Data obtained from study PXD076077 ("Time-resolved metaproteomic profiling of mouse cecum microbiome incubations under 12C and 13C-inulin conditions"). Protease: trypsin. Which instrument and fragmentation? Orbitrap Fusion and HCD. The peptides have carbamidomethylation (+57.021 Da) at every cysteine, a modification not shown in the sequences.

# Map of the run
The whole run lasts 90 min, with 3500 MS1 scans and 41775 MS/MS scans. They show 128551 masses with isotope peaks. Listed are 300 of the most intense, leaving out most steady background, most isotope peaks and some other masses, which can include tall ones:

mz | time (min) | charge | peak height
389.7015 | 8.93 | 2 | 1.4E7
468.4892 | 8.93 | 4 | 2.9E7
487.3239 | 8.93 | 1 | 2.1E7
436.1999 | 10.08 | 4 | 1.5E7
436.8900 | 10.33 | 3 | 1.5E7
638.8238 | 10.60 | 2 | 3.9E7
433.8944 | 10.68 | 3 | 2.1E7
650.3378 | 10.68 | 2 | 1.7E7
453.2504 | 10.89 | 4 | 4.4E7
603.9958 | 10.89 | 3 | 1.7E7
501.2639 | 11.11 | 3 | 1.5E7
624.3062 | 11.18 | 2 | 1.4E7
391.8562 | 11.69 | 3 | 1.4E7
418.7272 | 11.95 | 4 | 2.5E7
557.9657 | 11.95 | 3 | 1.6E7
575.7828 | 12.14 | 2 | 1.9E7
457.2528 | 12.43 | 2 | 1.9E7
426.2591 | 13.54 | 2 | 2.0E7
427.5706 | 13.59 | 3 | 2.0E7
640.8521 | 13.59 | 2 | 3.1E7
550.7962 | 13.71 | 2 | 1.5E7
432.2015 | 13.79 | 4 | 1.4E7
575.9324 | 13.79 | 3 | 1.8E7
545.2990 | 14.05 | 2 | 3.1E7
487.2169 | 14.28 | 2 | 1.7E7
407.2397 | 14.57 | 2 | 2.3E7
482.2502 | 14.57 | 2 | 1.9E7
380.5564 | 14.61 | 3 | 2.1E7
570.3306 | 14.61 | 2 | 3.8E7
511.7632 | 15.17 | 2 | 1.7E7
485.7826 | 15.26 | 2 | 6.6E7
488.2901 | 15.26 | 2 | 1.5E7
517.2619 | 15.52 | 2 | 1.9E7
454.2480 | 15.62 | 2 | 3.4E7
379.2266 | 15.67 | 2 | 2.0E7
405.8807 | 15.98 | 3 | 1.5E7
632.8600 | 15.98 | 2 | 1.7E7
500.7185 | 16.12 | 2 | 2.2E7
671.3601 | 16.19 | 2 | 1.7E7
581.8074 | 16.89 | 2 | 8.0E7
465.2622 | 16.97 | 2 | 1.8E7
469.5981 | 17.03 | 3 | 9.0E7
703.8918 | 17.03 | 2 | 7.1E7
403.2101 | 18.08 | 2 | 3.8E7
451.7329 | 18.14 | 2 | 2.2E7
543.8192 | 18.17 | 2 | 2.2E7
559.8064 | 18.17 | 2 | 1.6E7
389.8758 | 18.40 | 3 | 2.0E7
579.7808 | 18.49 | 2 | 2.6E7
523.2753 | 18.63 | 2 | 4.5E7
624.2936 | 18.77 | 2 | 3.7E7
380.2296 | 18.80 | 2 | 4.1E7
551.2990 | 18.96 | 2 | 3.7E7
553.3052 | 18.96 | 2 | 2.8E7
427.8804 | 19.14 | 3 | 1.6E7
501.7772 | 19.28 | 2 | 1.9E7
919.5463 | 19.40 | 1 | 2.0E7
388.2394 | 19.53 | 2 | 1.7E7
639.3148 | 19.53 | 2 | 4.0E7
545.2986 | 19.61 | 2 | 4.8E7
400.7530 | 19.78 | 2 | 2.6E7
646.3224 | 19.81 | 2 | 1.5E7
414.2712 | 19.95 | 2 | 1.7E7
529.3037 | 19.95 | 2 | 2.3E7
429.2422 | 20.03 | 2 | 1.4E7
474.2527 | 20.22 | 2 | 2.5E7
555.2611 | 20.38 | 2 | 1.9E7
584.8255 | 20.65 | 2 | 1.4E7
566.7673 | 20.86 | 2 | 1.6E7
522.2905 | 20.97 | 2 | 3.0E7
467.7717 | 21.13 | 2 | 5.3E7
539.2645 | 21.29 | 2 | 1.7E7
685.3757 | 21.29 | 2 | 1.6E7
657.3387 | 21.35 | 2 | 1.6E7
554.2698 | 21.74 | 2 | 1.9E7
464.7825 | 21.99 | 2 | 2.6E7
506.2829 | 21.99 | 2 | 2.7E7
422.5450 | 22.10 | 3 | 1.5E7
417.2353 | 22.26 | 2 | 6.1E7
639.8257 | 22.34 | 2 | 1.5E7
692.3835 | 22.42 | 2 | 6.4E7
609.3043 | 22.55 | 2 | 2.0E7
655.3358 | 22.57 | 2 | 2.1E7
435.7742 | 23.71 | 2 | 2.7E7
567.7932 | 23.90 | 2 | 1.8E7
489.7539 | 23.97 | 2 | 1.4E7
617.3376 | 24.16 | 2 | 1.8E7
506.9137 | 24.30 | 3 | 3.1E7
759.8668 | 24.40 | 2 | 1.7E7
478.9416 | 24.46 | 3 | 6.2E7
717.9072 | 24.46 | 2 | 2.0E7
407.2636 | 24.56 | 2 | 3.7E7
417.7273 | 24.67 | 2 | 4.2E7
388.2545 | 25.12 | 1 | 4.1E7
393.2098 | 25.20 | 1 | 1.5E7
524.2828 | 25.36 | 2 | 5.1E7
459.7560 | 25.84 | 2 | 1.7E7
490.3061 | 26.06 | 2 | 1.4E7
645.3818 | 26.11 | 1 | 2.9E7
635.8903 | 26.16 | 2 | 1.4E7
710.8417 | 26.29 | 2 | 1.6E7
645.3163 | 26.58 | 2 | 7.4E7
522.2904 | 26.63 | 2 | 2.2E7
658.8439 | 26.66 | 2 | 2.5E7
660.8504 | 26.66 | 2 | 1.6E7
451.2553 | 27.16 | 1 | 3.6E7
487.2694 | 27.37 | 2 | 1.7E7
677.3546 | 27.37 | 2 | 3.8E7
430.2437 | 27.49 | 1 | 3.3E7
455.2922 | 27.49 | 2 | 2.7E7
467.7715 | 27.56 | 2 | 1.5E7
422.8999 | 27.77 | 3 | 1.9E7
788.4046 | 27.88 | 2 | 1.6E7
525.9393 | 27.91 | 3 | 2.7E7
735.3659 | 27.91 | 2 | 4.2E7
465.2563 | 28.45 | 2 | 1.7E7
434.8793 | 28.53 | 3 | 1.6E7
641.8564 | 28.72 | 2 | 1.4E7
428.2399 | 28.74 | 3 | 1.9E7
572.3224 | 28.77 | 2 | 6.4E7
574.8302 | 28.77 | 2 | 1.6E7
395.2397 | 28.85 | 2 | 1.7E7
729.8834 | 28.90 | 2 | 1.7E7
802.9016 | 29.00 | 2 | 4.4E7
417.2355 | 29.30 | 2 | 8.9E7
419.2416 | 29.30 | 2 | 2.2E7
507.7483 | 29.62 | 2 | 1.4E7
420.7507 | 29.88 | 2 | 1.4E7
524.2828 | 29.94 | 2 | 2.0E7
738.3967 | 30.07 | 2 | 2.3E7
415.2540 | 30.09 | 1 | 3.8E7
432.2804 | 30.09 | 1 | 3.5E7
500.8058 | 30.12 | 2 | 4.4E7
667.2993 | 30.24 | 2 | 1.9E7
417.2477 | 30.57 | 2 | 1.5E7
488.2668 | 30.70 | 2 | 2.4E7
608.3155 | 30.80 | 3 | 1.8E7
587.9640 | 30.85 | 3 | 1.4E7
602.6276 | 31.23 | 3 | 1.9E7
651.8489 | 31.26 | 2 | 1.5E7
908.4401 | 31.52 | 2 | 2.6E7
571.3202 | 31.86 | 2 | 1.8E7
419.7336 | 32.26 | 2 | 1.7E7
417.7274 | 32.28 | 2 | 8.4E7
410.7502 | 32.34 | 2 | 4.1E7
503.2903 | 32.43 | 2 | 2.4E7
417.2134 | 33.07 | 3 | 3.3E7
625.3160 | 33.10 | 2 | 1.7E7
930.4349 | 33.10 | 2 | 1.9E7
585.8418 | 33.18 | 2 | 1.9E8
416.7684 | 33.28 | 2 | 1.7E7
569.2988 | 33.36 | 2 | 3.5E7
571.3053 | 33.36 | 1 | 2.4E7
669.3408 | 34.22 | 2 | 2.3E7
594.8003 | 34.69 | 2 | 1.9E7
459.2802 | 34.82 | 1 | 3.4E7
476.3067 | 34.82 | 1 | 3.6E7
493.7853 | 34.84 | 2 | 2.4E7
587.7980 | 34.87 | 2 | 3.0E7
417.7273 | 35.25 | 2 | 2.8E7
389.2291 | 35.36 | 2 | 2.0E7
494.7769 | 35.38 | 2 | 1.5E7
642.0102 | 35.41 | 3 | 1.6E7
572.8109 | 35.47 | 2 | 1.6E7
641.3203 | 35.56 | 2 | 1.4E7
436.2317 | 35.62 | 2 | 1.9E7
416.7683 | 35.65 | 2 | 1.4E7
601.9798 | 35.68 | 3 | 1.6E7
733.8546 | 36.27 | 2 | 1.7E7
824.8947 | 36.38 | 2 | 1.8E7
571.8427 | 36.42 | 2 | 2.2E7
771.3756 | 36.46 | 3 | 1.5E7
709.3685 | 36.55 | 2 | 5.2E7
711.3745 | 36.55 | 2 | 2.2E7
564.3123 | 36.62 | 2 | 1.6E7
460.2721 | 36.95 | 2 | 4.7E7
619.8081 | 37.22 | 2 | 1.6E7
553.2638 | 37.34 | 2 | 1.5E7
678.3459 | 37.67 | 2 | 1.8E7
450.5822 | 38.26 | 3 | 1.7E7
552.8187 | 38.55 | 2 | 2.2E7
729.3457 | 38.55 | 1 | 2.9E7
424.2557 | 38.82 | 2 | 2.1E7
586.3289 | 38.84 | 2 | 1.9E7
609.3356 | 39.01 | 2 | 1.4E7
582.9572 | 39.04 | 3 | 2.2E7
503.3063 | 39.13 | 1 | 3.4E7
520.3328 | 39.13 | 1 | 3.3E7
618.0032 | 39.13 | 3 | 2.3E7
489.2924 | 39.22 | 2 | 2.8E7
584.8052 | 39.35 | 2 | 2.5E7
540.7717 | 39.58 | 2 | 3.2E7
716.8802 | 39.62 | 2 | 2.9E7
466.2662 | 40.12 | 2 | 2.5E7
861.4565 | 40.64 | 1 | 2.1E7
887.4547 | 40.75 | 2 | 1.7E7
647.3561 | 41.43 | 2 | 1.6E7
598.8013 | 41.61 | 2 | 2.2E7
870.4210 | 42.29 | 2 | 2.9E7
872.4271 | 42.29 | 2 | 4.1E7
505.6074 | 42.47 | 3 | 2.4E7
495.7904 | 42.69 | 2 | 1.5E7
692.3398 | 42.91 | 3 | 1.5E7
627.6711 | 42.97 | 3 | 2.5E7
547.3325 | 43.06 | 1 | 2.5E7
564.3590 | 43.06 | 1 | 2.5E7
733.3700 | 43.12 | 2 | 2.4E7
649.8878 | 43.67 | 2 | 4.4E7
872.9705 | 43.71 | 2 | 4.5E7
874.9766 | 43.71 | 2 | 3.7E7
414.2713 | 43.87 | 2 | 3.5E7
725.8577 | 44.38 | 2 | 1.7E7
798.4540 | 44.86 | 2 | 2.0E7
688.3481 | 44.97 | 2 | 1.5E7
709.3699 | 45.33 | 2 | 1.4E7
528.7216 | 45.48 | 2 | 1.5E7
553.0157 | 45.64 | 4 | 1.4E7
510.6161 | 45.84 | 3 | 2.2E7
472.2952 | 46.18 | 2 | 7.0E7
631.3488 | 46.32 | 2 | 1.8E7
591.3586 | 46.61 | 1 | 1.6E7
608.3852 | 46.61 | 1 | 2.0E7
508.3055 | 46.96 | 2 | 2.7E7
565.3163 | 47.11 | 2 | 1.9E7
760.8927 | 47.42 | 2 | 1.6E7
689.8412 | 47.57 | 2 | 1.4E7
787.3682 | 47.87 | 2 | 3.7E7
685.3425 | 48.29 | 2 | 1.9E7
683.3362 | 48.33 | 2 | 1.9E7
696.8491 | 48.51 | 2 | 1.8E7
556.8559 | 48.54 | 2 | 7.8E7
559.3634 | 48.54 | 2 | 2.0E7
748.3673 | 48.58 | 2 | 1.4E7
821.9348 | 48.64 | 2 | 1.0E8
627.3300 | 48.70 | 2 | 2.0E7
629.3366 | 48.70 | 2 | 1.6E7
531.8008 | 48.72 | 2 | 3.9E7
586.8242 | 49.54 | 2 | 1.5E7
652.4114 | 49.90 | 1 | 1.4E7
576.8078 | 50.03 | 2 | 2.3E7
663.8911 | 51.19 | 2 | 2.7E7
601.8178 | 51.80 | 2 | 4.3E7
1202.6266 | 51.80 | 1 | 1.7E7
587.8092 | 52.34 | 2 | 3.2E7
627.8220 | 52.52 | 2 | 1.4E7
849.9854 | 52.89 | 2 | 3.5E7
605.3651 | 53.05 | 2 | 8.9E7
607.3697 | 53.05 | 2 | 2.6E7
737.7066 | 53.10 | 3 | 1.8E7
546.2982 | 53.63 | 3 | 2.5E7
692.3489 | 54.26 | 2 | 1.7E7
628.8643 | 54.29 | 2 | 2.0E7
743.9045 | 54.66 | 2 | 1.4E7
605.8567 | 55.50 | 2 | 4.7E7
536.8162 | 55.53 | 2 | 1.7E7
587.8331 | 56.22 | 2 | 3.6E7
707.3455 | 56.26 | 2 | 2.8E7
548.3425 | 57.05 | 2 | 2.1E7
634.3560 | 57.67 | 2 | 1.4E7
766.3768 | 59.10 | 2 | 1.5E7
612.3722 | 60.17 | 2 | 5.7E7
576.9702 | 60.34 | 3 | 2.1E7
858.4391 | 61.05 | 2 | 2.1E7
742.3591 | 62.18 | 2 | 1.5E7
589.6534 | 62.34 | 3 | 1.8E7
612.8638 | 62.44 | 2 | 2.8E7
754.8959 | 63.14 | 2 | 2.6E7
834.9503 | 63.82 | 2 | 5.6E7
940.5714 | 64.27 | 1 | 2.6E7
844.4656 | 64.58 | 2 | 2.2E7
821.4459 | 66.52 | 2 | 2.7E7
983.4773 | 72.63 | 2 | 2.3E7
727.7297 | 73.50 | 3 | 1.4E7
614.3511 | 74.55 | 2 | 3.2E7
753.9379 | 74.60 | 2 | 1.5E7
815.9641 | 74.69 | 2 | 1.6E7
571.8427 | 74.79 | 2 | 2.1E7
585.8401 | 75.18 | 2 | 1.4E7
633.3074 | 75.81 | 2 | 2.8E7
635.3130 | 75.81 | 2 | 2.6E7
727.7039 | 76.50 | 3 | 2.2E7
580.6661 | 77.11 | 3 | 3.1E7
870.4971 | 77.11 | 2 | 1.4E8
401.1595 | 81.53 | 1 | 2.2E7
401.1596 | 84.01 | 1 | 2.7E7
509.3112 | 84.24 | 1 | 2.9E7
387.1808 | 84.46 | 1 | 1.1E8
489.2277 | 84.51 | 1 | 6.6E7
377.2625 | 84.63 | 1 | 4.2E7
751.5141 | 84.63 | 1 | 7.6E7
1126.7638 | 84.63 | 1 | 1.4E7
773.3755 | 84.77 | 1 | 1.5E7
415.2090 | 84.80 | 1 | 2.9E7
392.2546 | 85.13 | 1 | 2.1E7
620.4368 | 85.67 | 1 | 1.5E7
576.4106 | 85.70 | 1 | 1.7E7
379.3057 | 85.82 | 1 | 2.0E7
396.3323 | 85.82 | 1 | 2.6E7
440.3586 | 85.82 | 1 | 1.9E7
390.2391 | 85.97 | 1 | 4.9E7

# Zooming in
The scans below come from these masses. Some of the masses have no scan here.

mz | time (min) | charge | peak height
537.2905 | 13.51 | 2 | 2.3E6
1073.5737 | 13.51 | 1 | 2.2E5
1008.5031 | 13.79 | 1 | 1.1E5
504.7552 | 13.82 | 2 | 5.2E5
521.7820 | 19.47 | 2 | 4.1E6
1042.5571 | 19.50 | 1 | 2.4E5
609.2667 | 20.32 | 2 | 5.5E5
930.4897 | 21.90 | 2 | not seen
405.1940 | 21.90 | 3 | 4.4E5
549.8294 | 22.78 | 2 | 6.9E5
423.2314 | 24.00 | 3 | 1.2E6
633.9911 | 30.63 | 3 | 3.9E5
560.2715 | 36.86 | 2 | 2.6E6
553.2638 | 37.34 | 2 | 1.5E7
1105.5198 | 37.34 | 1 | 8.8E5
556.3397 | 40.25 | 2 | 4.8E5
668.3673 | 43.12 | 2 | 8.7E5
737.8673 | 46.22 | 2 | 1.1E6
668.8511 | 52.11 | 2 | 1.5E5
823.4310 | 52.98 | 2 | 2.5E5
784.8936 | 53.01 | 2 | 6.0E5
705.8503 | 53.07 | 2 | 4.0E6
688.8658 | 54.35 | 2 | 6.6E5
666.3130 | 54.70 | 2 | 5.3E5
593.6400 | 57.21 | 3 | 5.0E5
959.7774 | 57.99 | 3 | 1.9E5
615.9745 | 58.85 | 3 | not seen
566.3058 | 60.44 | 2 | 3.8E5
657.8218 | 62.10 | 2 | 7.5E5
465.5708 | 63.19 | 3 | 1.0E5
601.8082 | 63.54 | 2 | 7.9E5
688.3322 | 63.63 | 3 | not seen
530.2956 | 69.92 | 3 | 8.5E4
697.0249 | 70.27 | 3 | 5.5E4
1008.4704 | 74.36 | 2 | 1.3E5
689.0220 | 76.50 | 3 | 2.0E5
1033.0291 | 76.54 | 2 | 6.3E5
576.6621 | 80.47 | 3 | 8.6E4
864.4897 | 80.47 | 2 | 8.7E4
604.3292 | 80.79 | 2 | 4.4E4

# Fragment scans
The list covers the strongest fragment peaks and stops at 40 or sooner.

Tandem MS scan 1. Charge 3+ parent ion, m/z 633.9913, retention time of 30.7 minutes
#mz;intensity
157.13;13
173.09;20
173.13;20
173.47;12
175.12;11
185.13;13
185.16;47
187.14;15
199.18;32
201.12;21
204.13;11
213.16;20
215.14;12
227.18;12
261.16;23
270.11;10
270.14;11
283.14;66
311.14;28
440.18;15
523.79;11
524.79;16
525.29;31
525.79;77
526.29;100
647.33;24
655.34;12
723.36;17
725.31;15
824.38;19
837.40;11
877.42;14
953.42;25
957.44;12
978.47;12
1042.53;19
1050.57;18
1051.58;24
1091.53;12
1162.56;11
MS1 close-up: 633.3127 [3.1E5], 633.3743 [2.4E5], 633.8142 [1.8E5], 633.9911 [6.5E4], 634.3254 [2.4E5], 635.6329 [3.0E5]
Peak labels: y2 +GK (204.13) | y3 +G (261.16) | y7 (647.33) | y13 (1162.56) | y17²⁺ (837.40) | b2 +II (227.18) | b18²⁺ (877.42) | a2 (199.18)
Match: IITCHLGNGSSITAVDGGK - probable

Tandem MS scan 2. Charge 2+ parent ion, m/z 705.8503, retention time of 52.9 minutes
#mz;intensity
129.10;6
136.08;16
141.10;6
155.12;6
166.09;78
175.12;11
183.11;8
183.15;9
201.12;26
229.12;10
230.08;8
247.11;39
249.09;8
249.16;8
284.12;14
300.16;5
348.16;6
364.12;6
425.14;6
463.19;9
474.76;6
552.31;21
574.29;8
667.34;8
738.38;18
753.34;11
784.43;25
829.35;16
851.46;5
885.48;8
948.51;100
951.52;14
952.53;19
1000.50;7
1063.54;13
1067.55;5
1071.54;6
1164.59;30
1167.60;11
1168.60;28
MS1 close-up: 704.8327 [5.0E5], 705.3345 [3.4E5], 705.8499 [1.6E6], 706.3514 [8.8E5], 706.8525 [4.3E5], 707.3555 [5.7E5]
Peak labels: y1 +R (175.12) | y4 +YLT (552.31) | y5 +D (667.34) | y6 +A (738.38) | y7 +I (851.46) | y8 +P (948.51) | y8²⁺ (474.76) | y9 +D (1063.54) | y10 +T (1164.59) | b2 +VM(ox) (247.11) | b3 +T (348.16) | b4 +D (463.19) | b2-CH4SO (183.11) | b10-CH4SO (1071.54) | M(ox)T internal (249.09) | IAD internal (300.16) | M(ox)TD internal (364.12) | Y immonium (136.08)
Match: VM(ox)TDPIADYLTR - probable

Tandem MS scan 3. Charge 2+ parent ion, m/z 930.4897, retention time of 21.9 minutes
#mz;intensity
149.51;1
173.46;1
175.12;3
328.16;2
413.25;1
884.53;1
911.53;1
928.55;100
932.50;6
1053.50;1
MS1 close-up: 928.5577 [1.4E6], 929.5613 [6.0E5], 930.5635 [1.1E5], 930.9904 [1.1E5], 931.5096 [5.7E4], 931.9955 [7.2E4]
Peak labels: y1 +R (175.12) | y11 (1053.50)
Match: LALTLTGHGAHASAPETGR - possible

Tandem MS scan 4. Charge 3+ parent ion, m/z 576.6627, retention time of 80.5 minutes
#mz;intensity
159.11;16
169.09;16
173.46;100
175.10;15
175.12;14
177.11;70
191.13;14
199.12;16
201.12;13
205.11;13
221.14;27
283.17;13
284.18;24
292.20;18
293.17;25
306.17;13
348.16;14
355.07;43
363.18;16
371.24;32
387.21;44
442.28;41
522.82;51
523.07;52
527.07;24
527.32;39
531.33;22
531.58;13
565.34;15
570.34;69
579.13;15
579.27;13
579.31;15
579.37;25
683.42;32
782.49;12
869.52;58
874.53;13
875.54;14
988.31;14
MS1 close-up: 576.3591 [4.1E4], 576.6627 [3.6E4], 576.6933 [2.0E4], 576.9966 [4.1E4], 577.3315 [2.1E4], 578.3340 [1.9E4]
Peak labels: y1 +R (175.12) | y3 +PV (371.24) | y4 +A (442.28) | y5 +Q (570.34) | y6 +L (683.42) | y7 +V (782.49) | y8 +S (869.52) | LSM(ox) internal (348.16)
Match: EGLLSM(ox)LVSVLQAPVR - probable

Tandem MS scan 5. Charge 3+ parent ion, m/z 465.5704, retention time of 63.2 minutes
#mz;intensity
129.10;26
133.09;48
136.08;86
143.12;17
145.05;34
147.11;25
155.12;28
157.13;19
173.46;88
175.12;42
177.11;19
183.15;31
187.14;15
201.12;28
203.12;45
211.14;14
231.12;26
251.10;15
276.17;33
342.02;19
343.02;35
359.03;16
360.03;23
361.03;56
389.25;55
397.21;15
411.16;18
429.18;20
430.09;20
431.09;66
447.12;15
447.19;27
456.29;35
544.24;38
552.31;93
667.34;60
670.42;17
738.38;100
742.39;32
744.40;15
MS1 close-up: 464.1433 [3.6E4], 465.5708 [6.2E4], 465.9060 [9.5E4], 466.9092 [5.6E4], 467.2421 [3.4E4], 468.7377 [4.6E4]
Relative to scan 2, the neutral mass is about 16.00 Da lighter. Shared peaks include that scan's y1, y4, y5 and y6. Moved by the same mass: that scan's b2 to 231.12, b4 to 447.19.
Peak labels: y1 +R (175.12) | y2 +T (276.17) | y3 +L (389.25) | y4 +Y (552.31) | y5 +D (667.34) | y6 +A (738.38) | b2 +VM (231.12) | b4 +TD (447.19) | b5 +P (544.24) | b4-H2O (429.18) | a2 (203.12) | PI-CO internal (183.15) | PI internal (211.14) | DPIA internal (397.21) | Y immonium (136.08)
Match: VMTDPIADYLTR - likely or MVTDPIADYLTR - unlikely
More than one peptide fits the precursor and some of the fragments.

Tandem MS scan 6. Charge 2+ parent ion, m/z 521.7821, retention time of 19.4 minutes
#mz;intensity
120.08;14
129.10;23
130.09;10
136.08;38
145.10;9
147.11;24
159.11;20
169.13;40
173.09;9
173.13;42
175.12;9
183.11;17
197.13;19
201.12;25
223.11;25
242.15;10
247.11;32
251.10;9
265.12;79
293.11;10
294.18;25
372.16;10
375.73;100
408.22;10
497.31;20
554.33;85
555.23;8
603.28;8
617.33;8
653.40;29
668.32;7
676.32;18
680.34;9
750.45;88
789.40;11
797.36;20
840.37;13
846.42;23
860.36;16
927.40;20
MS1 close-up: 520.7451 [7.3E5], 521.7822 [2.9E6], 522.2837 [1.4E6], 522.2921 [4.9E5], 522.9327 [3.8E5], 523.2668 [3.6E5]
Peak labels: y1 +K (147.11) | y5 (497.31) | y6 +G (554.33) | y7 +V (653.40) | y8 +P (750.45) | y8²⁺ (375.73) | b2 +EY (293.11) | y1-H2O (129.10) | y1-NH3 (130.09) | b3-H2O (372.16) | a2 (265.12) | PV-CO internal (169.13) | PV internal (197.13) | PVGPG internal (408.22) | Y immonium (136.08)
Match: EYPVGPGPVK - confident

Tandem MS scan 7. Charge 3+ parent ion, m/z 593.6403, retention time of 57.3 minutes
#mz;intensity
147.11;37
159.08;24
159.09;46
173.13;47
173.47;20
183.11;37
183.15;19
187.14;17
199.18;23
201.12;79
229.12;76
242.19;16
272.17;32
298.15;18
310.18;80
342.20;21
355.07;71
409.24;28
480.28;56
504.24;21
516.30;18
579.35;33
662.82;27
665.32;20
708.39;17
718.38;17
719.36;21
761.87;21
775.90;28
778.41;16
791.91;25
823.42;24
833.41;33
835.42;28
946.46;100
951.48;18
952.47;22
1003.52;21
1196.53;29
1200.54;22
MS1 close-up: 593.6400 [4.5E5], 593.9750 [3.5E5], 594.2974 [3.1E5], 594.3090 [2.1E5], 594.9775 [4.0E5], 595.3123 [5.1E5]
Peak labels: y1 +K (147.11) | y2 +Y (310.18) | y3 +V (409.24) | y4 +A (480.28) | y5 +V (579.35) | y6 +E (708.39) | y7 +D (823.42) | y10 +DEE (1196.53) | y11²⁺ +K (662.82) | y12²⁺ +L (719.36) | y13²⁺ +L (775.90) | y14²⁺ +D (833.41) | b2 +LD (229.12) | b3 +L (342.20) | a2 (201.12) | LK internal (242.19)
Match: LDLLKDEEDEVAVYK - confident

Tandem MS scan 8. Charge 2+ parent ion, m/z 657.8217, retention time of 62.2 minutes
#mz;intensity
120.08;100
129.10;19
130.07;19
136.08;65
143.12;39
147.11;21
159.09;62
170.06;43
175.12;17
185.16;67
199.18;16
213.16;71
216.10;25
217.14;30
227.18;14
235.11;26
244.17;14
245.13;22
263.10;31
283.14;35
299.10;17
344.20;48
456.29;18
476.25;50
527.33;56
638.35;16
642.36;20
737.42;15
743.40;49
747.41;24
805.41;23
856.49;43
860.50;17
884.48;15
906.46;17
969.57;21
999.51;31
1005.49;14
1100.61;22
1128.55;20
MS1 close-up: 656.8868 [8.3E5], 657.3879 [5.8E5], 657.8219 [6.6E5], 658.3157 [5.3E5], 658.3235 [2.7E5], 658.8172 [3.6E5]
Peak labels: y1 +K (147.11) | y7 (884.48) | y8 +D (999.51) | y9 +E (1128.55) | y1-H2O (129.10) | F immonium (120.08) | Y immonium (136.08) | W immonium (159.09)
Match: WEDNFLSYLK - probable
Probable second peptide in the scan: LVMLLTDAPAIR (2+, m/z 656.89): y1 (175.12) | b2 (213.16) | b3 (344.20) | y4 (456.29) | y5 (527.33) | y6 (642.36) | y7 (743.40) | y8 (856.49) | y9 (969.57) | y10 (1100.61)

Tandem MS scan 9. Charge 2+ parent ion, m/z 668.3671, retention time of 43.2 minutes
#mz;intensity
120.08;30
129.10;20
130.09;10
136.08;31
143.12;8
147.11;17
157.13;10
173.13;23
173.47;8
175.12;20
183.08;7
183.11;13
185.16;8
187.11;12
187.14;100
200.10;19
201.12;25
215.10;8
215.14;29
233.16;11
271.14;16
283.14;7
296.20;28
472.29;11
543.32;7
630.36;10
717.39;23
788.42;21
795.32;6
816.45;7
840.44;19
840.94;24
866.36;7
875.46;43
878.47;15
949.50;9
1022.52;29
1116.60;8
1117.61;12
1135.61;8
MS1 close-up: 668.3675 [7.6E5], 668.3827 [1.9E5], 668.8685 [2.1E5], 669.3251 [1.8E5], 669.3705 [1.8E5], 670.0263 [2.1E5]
Peak labels: y1 +K (147.11) | y8 (878.47) | y9 +A (949.50) | b2 +AQ (200.10) | b3 +A (271.14) | y1-H2O (129.10) | y1-NH3 (130.09) | y11-NH3 (1116.60) | b2-NH3 (183.08) | b11-NH3 (1022.52) | F immonium (120.08) | y11-NH3 iso1 (1117.61)
Match: AQAIANAVAQTFK isolated at M+3 - likely

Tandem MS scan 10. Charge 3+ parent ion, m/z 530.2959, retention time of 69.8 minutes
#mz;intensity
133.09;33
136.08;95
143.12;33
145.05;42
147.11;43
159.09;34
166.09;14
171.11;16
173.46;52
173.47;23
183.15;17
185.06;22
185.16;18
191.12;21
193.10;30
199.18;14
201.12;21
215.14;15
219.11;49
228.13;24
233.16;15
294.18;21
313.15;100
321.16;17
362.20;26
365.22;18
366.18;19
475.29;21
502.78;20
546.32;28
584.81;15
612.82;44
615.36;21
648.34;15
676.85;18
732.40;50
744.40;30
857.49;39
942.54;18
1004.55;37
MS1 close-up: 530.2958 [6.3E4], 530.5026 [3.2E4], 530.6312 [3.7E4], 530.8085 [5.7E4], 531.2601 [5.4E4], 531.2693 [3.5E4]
Peak labels: y1 +K (147.11) | y4 +GTG (362.20) | y5 +I (475.29) | y6 +A (546.32) | y7 +W (732.40) | y9 +PI (942.54) | b2 +AV (171.11) | a2 (143.12) | Y immonium (136.08) | W immonium (159.09)
Match: AVIAYEPIWAIGTGK - confident

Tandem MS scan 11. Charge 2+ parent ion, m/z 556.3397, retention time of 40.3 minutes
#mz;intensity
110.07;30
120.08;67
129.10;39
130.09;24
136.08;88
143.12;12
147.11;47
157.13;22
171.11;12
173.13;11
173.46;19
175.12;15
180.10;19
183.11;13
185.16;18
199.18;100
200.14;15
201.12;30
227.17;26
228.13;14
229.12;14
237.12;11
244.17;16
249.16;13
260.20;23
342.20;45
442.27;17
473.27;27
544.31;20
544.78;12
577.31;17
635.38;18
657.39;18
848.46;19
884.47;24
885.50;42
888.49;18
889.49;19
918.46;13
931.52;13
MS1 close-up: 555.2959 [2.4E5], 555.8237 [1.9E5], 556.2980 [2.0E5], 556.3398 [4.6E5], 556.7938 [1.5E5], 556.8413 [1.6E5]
Peak labels: y1 +K (147.11) | y4 +PTQ (473.27) | y5 +A (544.31) | y6 +I (657.39) | y8 +DI (885.50) | b2 +LI (227.17) | b3 +D (342.20) | y1-H2O (129.10) | y1-NH3 (130.09) | a2 (199.18)
Match: LIDIIAPTQK - confident

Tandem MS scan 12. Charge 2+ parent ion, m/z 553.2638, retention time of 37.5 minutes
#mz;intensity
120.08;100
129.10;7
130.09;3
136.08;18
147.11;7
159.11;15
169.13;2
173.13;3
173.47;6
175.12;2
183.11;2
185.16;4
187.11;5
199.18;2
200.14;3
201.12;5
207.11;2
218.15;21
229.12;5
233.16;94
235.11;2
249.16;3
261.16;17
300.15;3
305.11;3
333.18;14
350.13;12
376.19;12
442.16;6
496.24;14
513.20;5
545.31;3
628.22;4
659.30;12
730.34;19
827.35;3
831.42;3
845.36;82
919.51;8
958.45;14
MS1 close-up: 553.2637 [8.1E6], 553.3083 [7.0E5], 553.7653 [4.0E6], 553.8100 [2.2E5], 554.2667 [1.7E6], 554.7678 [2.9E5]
Peak labels: y1 +K (147.11) | y2 +A (218.15) | y3 +D (333.18) | y4 +Y (496.24) | y5 +Y (659.30) | y6 +A (730.34) | y7 +D (845.36) | y8 +L (958.45) | b2 +FL (261.16) | b3 +D (376.19) | y1-H2O (129.10) | y1-NH3 (130.09) | y2-H2O (200.14) | y2-NH3 (201.12) | y7-H2O (827.35) | a2 (233.16) | AY-CO internal (207.11) | LD internal (229.12) | AY internal (235.11) | LDA internal (300.15) | DAY internal (350.13) | YYD internal (442.16) | DAYY internal (513.20) | F immonium (120.08) | Y immonium (136.08)
Match: FLDAYYDAK - confident

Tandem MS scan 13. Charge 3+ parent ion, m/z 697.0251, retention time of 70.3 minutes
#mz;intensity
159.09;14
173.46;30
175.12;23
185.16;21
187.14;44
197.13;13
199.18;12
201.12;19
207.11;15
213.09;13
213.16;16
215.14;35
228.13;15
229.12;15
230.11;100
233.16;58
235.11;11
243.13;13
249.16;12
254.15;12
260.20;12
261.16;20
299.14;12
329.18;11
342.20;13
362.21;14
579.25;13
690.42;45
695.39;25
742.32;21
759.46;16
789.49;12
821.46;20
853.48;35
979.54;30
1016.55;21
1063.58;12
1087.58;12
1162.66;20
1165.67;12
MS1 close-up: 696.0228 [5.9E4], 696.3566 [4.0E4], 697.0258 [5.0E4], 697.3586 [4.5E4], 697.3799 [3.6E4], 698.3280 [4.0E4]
Peak labels: y2 +LK (260.20) | y3²⁺ +I (187.14) | y6 +GM(ox)L (690.42) | y7 +Y (853.48) | y8 +Y (1016.55) | y9 +A (1087.58) | y7-CH4SO (789.49)
Match: GSADDKGPSLAAYYGM(ox)LILK isolated at M+3 - probable

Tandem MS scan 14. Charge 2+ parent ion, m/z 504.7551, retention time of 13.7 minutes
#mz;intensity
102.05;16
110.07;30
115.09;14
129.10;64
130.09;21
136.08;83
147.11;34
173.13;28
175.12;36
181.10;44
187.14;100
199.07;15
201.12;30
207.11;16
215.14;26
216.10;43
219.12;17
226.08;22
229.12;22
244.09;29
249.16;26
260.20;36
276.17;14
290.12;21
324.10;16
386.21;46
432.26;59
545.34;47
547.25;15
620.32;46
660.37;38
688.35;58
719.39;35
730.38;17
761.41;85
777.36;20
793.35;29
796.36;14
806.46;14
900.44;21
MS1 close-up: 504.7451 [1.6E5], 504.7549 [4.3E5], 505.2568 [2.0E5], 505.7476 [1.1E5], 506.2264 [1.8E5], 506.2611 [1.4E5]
Peak labels: y1 +K (147.11) | y2 +L (260.20) | y6 (620.32) | y7 +V (719.39) | b3 +AAM(ox) (290.12) | y1-H2O (129.10) | y1-NH3 (130.09) | a2 (115.09)
Match: AAM(ox)VSASDLK - confident

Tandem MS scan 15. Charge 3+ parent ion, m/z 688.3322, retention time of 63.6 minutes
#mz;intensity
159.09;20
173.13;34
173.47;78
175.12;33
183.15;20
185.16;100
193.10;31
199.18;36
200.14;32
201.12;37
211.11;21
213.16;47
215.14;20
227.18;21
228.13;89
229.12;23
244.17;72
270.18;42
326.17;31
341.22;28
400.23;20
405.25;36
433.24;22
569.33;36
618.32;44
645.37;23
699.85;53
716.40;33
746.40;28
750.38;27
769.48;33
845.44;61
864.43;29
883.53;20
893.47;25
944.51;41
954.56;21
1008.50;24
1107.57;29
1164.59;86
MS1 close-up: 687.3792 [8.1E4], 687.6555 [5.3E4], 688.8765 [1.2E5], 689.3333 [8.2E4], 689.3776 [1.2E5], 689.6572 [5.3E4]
Peak labels: y1 +R (175.12) | y6 (618.32)
Match: GNVVNPDEVIDEYGADSLR isolated at M+1 - possible or ASGYTFSNSWM(ox)NWVKLR - unlikely
More than one peptide fits the precursor and some of the fragments.

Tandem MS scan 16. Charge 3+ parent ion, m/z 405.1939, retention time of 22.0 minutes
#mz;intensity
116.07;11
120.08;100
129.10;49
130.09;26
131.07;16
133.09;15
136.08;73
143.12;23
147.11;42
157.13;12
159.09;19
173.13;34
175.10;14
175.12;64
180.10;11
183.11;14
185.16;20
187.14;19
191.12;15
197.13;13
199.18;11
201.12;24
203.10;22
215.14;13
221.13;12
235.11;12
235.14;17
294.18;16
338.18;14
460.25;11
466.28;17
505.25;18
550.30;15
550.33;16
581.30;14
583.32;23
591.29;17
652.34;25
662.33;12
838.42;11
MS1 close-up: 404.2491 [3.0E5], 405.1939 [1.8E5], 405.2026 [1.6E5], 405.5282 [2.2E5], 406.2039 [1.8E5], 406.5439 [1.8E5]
Peak labels: y1 +R (175.12) | y2 +Y (338.18) | y3 +K (466.28) | y4 +D (581.30) | y5 +A (652.34) | y6 +W (838.42) | b2-CH4SO (183.11) | Y immonium (136.08) | W immonium (159.09)
Match: VM(ox)EWADKYR - possible or IM(ox)DWADKYR - possible
More than one peptide fits the precursor and some of the fragments.

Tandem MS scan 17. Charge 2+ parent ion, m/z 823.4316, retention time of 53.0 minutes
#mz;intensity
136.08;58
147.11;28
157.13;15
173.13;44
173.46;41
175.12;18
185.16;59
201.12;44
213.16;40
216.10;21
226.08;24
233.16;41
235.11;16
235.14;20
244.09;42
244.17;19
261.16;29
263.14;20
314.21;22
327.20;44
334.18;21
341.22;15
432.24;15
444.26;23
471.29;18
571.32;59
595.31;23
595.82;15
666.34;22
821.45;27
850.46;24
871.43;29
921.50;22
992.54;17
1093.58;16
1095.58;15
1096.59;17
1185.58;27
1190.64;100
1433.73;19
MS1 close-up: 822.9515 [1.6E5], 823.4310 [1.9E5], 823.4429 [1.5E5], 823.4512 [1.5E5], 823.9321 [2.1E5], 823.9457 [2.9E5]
Peak labels: y1 +R (175.12) | y5 (571.32) | y8 +AND (871.43) | y11 +SNL (1185.58) | b2 +TV (201.12) | b3 +L (314.21) | a2 (173.13)
Match: TVLFSNLANDPAVER - probable

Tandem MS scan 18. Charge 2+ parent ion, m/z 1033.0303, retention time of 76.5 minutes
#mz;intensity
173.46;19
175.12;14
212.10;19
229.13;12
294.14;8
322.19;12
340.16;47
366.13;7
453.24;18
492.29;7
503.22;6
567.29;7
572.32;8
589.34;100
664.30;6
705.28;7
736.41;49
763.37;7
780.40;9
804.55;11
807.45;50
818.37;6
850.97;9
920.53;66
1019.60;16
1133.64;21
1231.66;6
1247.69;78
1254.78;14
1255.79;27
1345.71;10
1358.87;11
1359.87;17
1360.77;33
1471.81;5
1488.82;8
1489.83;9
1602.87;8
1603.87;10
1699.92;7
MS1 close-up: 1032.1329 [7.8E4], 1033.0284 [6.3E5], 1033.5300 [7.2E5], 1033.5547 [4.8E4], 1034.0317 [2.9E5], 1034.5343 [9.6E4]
Peak labels: y1 +R (175.12) | y2 +F (322.19) | y4 +GI (492.29) | y5 +P (589.34) | y6 +F (736.41) | y7 +A (807.45) | y8 +L (920.53) | y9 +V (1019.60) | y10 +N (1133.64) | y11 +N (1247.69) | y12 +I (1360.77) | y13 +Q (1488.82) | y14 +N (1602.87) | y15 +P (1699.92) | b3 +SDY (366.13) | b6 +PNQ (705.28) | b7 +I (818.37) | y5-NH3 (572.32) | y13-NH3 (1471.81) | PN internal (212.10) | PNQ internal (340.16) | PNQI internal (453.24) | YPNQ internal (503.22) | PNQIN internal (567.29) | y13 iso1 (1489.83) | y14 iso1 (1603.87)
Match: SDYPNQINNVLAFPGIFR - confident

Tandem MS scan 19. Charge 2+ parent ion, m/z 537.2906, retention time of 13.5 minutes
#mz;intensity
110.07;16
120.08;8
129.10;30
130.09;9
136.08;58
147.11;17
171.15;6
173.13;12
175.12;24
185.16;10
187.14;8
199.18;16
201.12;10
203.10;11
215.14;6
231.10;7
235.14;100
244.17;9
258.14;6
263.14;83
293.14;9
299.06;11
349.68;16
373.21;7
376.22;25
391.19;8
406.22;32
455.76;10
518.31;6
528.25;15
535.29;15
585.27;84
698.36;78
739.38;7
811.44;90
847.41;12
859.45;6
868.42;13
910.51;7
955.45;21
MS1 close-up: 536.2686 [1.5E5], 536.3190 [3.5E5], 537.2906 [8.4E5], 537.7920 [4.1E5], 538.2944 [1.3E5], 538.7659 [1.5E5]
Peak labels: y1 +R (175.12) | y3 +SE (391.19) | y4 +H (528.25) | y5 +G (585.27) | y5²⁺ (293.14) | y6 +I (698.36) | y6²⁺ (349.68) | y7 +I (811.44) | y7²⁺ (406.22) | y8 +V (910.51) | y8²⁺ (455.76) | b2 +YV (263.14) | b3 +I (376.22) | a2 (235.14) | H immonium (110.07) | Y immonium (136.08)
Match: YVIIGHSER - probable or YVILGHSER - unlikely
Leucine and isoleucine cannot be told apart here.

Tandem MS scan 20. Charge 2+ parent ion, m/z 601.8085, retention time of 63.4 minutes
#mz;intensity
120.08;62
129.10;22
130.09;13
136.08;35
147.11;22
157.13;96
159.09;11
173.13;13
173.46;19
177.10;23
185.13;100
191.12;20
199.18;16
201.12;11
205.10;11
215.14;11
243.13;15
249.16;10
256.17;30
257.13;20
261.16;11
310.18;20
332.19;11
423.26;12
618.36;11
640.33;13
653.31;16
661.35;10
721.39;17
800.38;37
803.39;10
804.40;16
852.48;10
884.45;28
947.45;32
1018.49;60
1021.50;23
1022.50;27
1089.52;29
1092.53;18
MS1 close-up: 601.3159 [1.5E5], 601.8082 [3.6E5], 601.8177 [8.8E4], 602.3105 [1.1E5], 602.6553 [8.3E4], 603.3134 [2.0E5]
Peak labels: y1 +K (147.11) | y2 +Y (310.18) | y3 +L (423.26) | y5 +DD (653.31) | y6 +F (800.38) | y7 +F (947.45) | y8 +A (1018.49) | y9 +A (1089.52) | b2 +IA (185.13) | b3 +A (256.17) | y1-H2O (129.10) | y1-NH3 (130.09) | a2 (157.13) | F immonium (120.08) | Y immonium (136.08)
Match: IAAFFDDLYK - confident

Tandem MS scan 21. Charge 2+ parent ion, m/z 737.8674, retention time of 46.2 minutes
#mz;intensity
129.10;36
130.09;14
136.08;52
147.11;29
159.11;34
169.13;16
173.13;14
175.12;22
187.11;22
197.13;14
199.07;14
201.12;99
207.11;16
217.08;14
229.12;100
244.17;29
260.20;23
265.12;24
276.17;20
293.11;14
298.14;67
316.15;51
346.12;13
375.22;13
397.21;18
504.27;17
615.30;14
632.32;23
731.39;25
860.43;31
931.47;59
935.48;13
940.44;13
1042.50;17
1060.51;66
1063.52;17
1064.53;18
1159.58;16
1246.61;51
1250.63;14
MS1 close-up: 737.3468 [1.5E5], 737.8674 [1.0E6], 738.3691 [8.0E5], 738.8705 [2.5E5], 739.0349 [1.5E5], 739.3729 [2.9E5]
Peak labels: y1 +K (147.11) | y2 +L (260.20) | y3 +D (375.22) | y4 +E (504.27) | y5 +Q (632.32) | y6 +V (731.39) | y7 +E (860.43) | y8 +A (931.47) | y9 +E (1060.51) | y10 +V (1159.58) | y11 +S (1246.61) | b2 +VE (229.12) | b3 +S (316.15) | b6 +VEA (615.30) | y1-H2O (129.10) | y1-NH3 (130.09) | y9-H2O (1042.50) | b3-H2O (298.14) | b4-H2O (397.21) | a2 (201.12) | SV-CO internal (159.11) | SV internal (187.11) | ES-H2O internal (199.07) | ES internal (217.08)
Match: VESVEAEVQEDLK - confident

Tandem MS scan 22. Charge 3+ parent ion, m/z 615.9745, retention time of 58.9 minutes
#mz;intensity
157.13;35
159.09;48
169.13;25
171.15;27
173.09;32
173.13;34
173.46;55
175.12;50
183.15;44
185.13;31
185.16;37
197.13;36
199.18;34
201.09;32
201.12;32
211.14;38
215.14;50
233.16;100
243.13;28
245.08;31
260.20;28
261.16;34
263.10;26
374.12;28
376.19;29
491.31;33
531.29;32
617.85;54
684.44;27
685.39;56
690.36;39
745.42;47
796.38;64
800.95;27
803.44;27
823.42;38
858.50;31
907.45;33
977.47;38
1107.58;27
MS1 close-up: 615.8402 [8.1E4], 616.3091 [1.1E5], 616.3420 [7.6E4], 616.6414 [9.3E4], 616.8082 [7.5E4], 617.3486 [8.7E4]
Peak labels: y1 +R (175.12) | y14²⁺ (823.42) | b2 +AE (201.09) | a2 (173.09)
Match: AEFQLEHGFVDAVVER - possible or GSENHM(ox)RAFIRQLDR - unlikely
More than one peptide fits the precursor and some of the fragments.

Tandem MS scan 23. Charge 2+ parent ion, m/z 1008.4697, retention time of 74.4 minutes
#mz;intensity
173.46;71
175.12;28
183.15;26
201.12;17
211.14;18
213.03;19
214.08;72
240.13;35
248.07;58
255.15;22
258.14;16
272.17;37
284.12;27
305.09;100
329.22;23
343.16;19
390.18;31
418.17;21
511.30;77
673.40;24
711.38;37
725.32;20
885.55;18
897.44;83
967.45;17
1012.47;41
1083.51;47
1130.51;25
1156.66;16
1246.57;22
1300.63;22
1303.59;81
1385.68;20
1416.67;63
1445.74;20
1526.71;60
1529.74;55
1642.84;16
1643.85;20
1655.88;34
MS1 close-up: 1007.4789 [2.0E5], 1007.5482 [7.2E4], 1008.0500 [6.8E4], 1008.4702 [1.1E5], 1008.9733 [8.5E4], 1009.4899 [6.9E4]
Peak labels: y1 +R (175.12) | y6 (725.32) | y8 +LE (967.45) | y9 +Y (1130.51) | y13 (1526.71) | b4 (343.16) | a3 (258.14)
Match: DGLGFPADLYLEGSDQYR - probable

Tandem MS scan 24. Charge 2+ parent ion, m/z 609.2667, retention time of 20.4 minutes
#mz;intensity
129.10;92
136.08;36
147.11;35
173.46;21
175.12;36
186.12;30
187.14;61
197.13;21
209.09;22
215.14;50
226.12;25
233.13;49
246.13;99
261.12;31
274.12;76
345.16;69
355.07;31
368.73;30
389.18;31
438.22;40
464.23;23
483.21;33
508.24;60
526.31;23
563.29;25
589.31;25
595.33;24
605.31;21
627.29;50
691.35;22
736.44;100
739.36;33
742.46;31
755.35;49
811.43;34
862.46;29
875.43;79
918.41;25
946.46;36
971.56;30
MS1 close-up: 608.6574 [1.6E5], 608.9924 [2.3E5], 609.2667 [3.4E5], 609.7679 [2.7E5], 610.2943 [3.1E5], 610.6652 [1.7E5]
Peak labels: y1 +R (175.12) | y4 +AAM(ox) (464.23) | y5 +Y (627.29) | y6 +Q (755.35) | y7 +Y (918.41) | y8²⁺ +P (508.24) | y5-CH4SO (563.29) | y6-CH4SO (691.35) | Y immonium (136.08)
Match: DSPYQYAAM(ox)R - confident

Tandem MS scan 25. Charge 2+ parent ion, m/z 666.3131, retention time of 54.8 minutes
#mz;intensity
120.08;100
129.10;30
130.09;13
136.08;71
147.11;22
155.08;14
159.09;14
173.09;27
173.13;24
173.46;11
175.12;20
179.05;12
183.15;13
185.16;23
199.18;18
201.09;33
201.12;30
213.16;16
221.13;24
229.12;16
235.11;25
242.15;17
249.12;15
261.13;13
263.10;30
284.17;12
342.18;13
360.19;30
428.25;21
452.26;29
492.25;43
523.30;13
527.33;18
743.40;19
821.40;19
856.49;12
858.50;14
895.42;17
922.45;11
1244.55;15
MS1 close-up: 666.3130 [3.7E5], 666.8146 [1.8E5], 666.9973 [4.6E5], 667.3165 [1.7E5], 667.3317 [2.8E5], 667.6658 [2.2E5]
Peak labels: y1 +K (147.11) | y4 +PM(ox)T (492.25) | y7 +SLE (821.40) | y8 +T (922.45) | b2 +FD (263.10) | y1-H2O (129.10) | y1-NH3 (130.09) | y4-CH4SO (428.25) | a2 (235.11) | F immonium (120.08)
Match: FDFTSLEPM(ox)TK - confident

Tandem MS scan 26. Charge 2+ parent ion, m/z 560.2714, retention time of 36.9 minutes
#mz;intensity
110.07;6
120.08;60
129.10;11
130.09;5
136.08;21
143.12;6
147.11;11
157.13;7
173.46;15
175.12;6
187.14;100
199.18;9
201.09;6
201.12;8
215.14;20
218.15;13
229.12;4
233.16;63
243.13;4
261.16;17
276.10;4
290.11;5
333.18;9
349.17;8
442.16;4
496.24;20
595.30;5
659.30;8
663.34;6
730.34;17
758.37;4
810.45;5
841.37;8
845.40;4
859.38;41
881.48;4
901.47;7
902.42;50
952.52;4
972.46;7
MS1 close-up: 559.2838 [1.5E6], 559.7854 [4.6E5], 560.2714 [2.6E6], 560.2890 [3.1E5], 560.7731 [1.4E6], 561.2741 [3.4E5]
Peak labels: no assignments
Match: unidentified

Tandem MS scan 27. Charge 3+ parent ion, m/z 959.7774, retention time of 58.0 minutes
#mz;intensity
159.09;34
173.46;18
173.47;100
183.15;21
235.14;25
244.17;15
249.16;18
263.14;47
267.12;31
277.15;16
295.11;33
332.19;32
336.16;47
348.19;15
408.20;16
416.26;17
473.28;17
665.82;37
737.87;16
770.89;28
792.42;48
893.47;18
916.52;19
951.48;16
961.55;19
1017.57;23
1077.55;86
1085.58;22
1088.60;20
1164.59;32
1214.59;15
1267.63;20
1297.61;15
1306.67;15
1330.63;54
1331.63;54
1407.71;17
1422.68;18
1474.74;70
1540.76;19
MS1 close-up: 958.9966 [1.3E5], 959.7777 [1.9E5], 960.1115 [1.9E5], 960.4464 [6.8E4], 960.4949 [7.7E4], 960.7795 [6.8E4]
Peak labels: y3 +NKA (332.19) | y6²⁺ +YTV (348.19) | y7 +P (792.42) | y8 +T (893.47) | y10 +PS (1077.55) | y11 +S (1164.59) | y14 +GNS (1422.68) | b2 +MY (295.11) | b3 +I (408.20) | a2 (267.12) | W immonium (159.09)
Match: MYIANATGCSSIWGNSSPSTPYTVNKA - probable

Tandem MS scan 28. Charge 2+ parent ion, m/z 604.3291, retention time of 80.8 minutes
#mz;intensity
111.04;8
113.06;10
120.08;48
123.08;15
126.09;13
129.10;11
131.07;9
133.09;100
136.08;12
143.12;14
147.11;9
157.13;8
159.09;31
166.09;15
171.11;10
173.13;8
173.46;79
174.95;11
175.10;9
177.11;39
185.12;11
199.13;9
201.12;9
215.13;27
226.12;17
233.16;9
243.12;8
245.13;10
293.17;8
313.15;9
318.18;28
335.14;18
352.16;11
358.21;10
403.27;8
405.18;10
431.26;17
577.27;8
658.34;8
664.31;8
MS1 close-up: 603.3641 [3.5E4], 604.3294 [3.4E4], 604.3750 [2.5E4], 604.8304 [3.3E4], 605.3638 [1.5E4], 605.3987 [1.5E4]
Peak labels: y1 +F (166.09) | y2 +W (352.16) | y4 +PQ (577.27) | y5 +S (664.31) | b2 +AV (171.11) | b3 +F (318.18) | b4 +I (431.26) | a2 (143.12) | a4 (403.27) | SPQ internal (313.15) | F immonium (120.08) | W immonium (159.09)
Match: AVFIISPQWF - confident

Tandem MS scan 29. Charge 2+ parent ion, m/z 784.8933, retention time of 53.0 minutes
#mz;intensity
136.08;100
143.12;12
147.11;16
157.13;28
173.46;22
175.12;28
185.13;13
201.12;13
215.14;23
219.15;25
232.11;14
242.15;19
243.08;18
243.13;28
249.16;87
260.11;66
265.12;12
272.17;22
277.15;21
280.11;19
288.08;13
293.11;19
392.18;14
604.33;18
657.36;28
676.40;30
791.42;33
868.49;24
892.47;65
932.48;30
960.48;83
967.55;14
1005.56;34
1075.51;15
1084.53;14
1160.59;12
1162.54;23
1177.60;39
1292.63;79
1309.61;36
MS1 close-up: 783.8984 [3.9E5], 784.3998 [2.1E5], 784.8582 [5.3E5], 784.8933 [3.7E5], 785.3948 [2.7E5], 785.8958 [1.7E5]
Peak labels: no assignments
Match: unknown

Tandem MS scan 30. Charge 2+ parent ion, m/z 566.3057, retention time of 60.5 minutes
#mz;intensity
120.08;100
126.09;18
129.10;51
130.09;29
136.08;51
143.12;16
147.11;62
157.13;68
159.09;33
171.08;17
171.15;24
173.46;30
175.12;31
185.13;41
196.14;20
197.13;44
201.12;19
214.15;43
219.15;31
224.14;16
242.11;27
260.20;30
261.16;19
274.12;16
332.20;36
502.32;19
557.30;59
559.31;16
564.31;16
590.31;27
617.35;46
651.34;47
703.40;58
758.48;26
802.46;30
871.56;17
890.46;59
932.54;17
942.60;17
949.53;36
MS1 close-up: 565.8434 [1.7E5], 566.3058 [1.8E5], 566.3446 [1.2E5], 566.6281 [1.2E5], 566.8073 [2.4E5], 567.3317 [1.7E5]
Peak labels: y1 +K (147.11) | y2 +I (260.20) | y4 +EL (502.32) | y5 +D (617.35) | y7 +SW (890.46) | y1-H2O (129.10) | y1-NH3 (130.09) | b2-H2O (224.14) | a2 (214.15) | prec-H2O²⁺ (557.30) | W immonium (159.09)
Match: QLSWDELIK - confident

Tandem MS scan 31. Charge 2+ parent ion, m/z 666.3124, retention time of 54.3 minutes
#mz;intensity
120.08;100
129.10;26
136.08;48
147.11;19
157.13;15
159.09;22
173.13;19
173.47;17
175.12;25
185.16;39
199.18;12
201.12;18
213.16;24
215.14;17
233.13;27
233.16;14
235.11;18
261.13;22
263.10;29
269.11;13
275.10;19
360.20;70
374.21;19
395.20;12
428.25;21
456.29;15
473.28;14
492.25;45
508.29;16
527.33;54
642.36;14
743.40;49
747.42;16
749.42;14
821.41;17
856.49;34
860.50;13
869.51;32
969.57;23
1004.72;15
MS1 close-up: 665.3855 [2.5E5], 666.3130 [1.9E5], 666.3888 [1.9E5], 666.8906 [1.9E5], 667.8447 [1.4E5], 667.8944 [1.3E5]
Same precursor as scan 25 and at about the same time. The peaks in common include that scan's b2, y1, y4 and y7.
Peak labels: y1 +K (147.11) | y4 +PM(ox)T (492.25) | y7 +SLE (821.41) | b2 +FD (263.10) | y1-H2O (129.10) | y4-CH4SO (428.25) | a2 (235.11) | F immonium (120.08)
Match: FDFTSLEPM(ox)TK - confident
Probable second peptide in the scan: LVM(ox)LLTDAPAIR (2+, m/z 664.88): y1 (175.12) | b2 (213.16) | b3 (360.20) | y4 (456.29) | b4 (473.28) | y5 (527.33) | y6 (642.36) | y7 (743.40) | y8 (856.49) | y9 (969.57)

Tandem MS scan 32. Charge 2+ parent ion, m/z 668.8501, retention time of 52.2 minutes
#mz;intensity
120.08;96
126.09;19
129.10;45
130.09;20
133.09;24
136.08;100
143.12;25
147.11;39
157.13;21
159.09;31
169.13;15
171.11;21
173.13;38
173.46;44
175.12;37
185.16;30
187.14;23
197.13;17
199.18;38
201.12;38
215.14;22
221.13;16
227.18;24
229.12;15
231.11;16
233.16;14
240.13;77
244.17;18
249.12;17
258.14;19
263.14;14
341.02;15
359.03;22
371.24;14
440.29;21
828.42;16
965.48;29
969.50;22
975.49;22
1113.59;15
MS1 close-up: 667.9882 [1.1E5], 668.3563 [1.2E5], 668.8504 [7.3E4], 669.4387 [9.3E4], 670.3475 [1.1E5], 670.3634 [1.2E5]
Peak labels: y1 +K (147.11) | y10 (975.49) | b2 +FT (249.12) | y1-H2O (129.10) | y1-NH3 (130.09) | y2-NH3 (201.12) | y3-NH3 (258.14) | b2-H2O (231.11) | a2 (221.13) | F immonium (120.08)
Match: FTIANMAIEAGAK - probable

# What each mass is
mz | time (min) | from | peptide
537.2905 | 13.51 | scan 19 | YVIIGHSER
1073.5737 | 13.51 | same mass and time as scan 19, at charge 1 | YVIIGHSER
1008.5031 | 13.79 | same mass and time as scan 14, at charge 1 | AAM(ox)VSASDLK
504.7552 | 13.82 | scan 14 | AAM(ox)VSASDLK
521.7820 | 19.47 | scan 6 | EYPVGPGPVK
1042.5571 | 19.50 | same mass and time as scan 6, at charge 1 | EYPVGPGPVK
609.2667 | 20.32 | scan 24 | DSPYQYAAM(ox)R
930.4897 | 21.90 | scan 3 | LALTLTGHGAHASAPETGR (uncertain)
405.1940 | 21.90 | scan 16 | VM(ox)EWADKYR (only a guess)
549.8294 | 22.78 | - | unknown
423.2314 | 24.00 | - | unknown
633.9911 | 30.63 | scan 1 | IITCHLGNGSSITAVDGGK
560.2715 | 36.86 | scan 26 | unknown
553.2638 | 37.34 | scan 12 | FLDAYYDAK
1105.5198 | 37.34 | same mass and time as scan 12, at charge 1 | FLDAYYDAK
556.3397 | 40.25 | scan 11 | LIDIIAPTQK
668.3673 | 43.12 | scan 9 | AQAIANAVAQTFK isolated at M+3 (uncertain)
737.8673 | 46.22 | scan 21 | VESVEAEVQEDLK
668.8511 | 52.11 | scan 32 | FTIANMAIEAGAK
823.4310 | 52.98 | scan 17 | TVLFSNLANDPAVER
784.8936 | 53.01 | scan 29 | unknown
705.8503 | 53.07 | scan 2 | VM(ox)TDPIADYLTR
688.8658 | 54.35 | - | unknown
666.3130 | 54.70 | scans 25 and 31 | FDFTSLEPM(ox)TK
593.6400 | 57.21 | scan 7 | LDLLKDEEDEVAVYK
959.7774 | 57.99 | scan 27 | MYIANATGCSSIWGNSSPSTPYTVNKA
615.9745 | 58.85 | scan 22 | AEFQLEHGFVDAVVER (uncertain)
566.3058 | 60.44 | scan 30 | QLSWDELIK
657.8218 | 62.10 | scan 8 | WEDNFLSYLK
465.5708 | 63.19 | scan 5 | VMTDPIADYLTR (uncertain)
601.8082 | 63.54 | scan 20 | IAAFFDDLYK
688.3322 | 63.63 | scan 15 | GNVVNPDEVIDEYGADSLR isolated at M+1 (only a guess)
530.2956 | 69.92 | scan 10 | AVIAYEPIWAIGTGK
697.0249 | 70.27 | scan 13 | GSADDKGPSLAAYYGM(ox)LILK isolated at M+3
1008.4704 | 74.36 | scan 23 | DGLGFPADLYLEGSDQYR
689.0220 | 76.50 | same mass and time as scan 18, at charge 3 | SDYPNQINNVLAFPGIFR
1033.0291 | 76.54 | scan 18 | SDYPNQINNVLAFPGIFR
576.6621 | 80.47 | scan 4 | EGLLSM(ox)LVSVLQAPVR
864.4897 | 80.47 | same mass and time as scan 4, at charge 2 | EGLLSM(ox)LVSVLQAPVR
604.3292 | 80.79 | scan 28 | AVFIISPQWF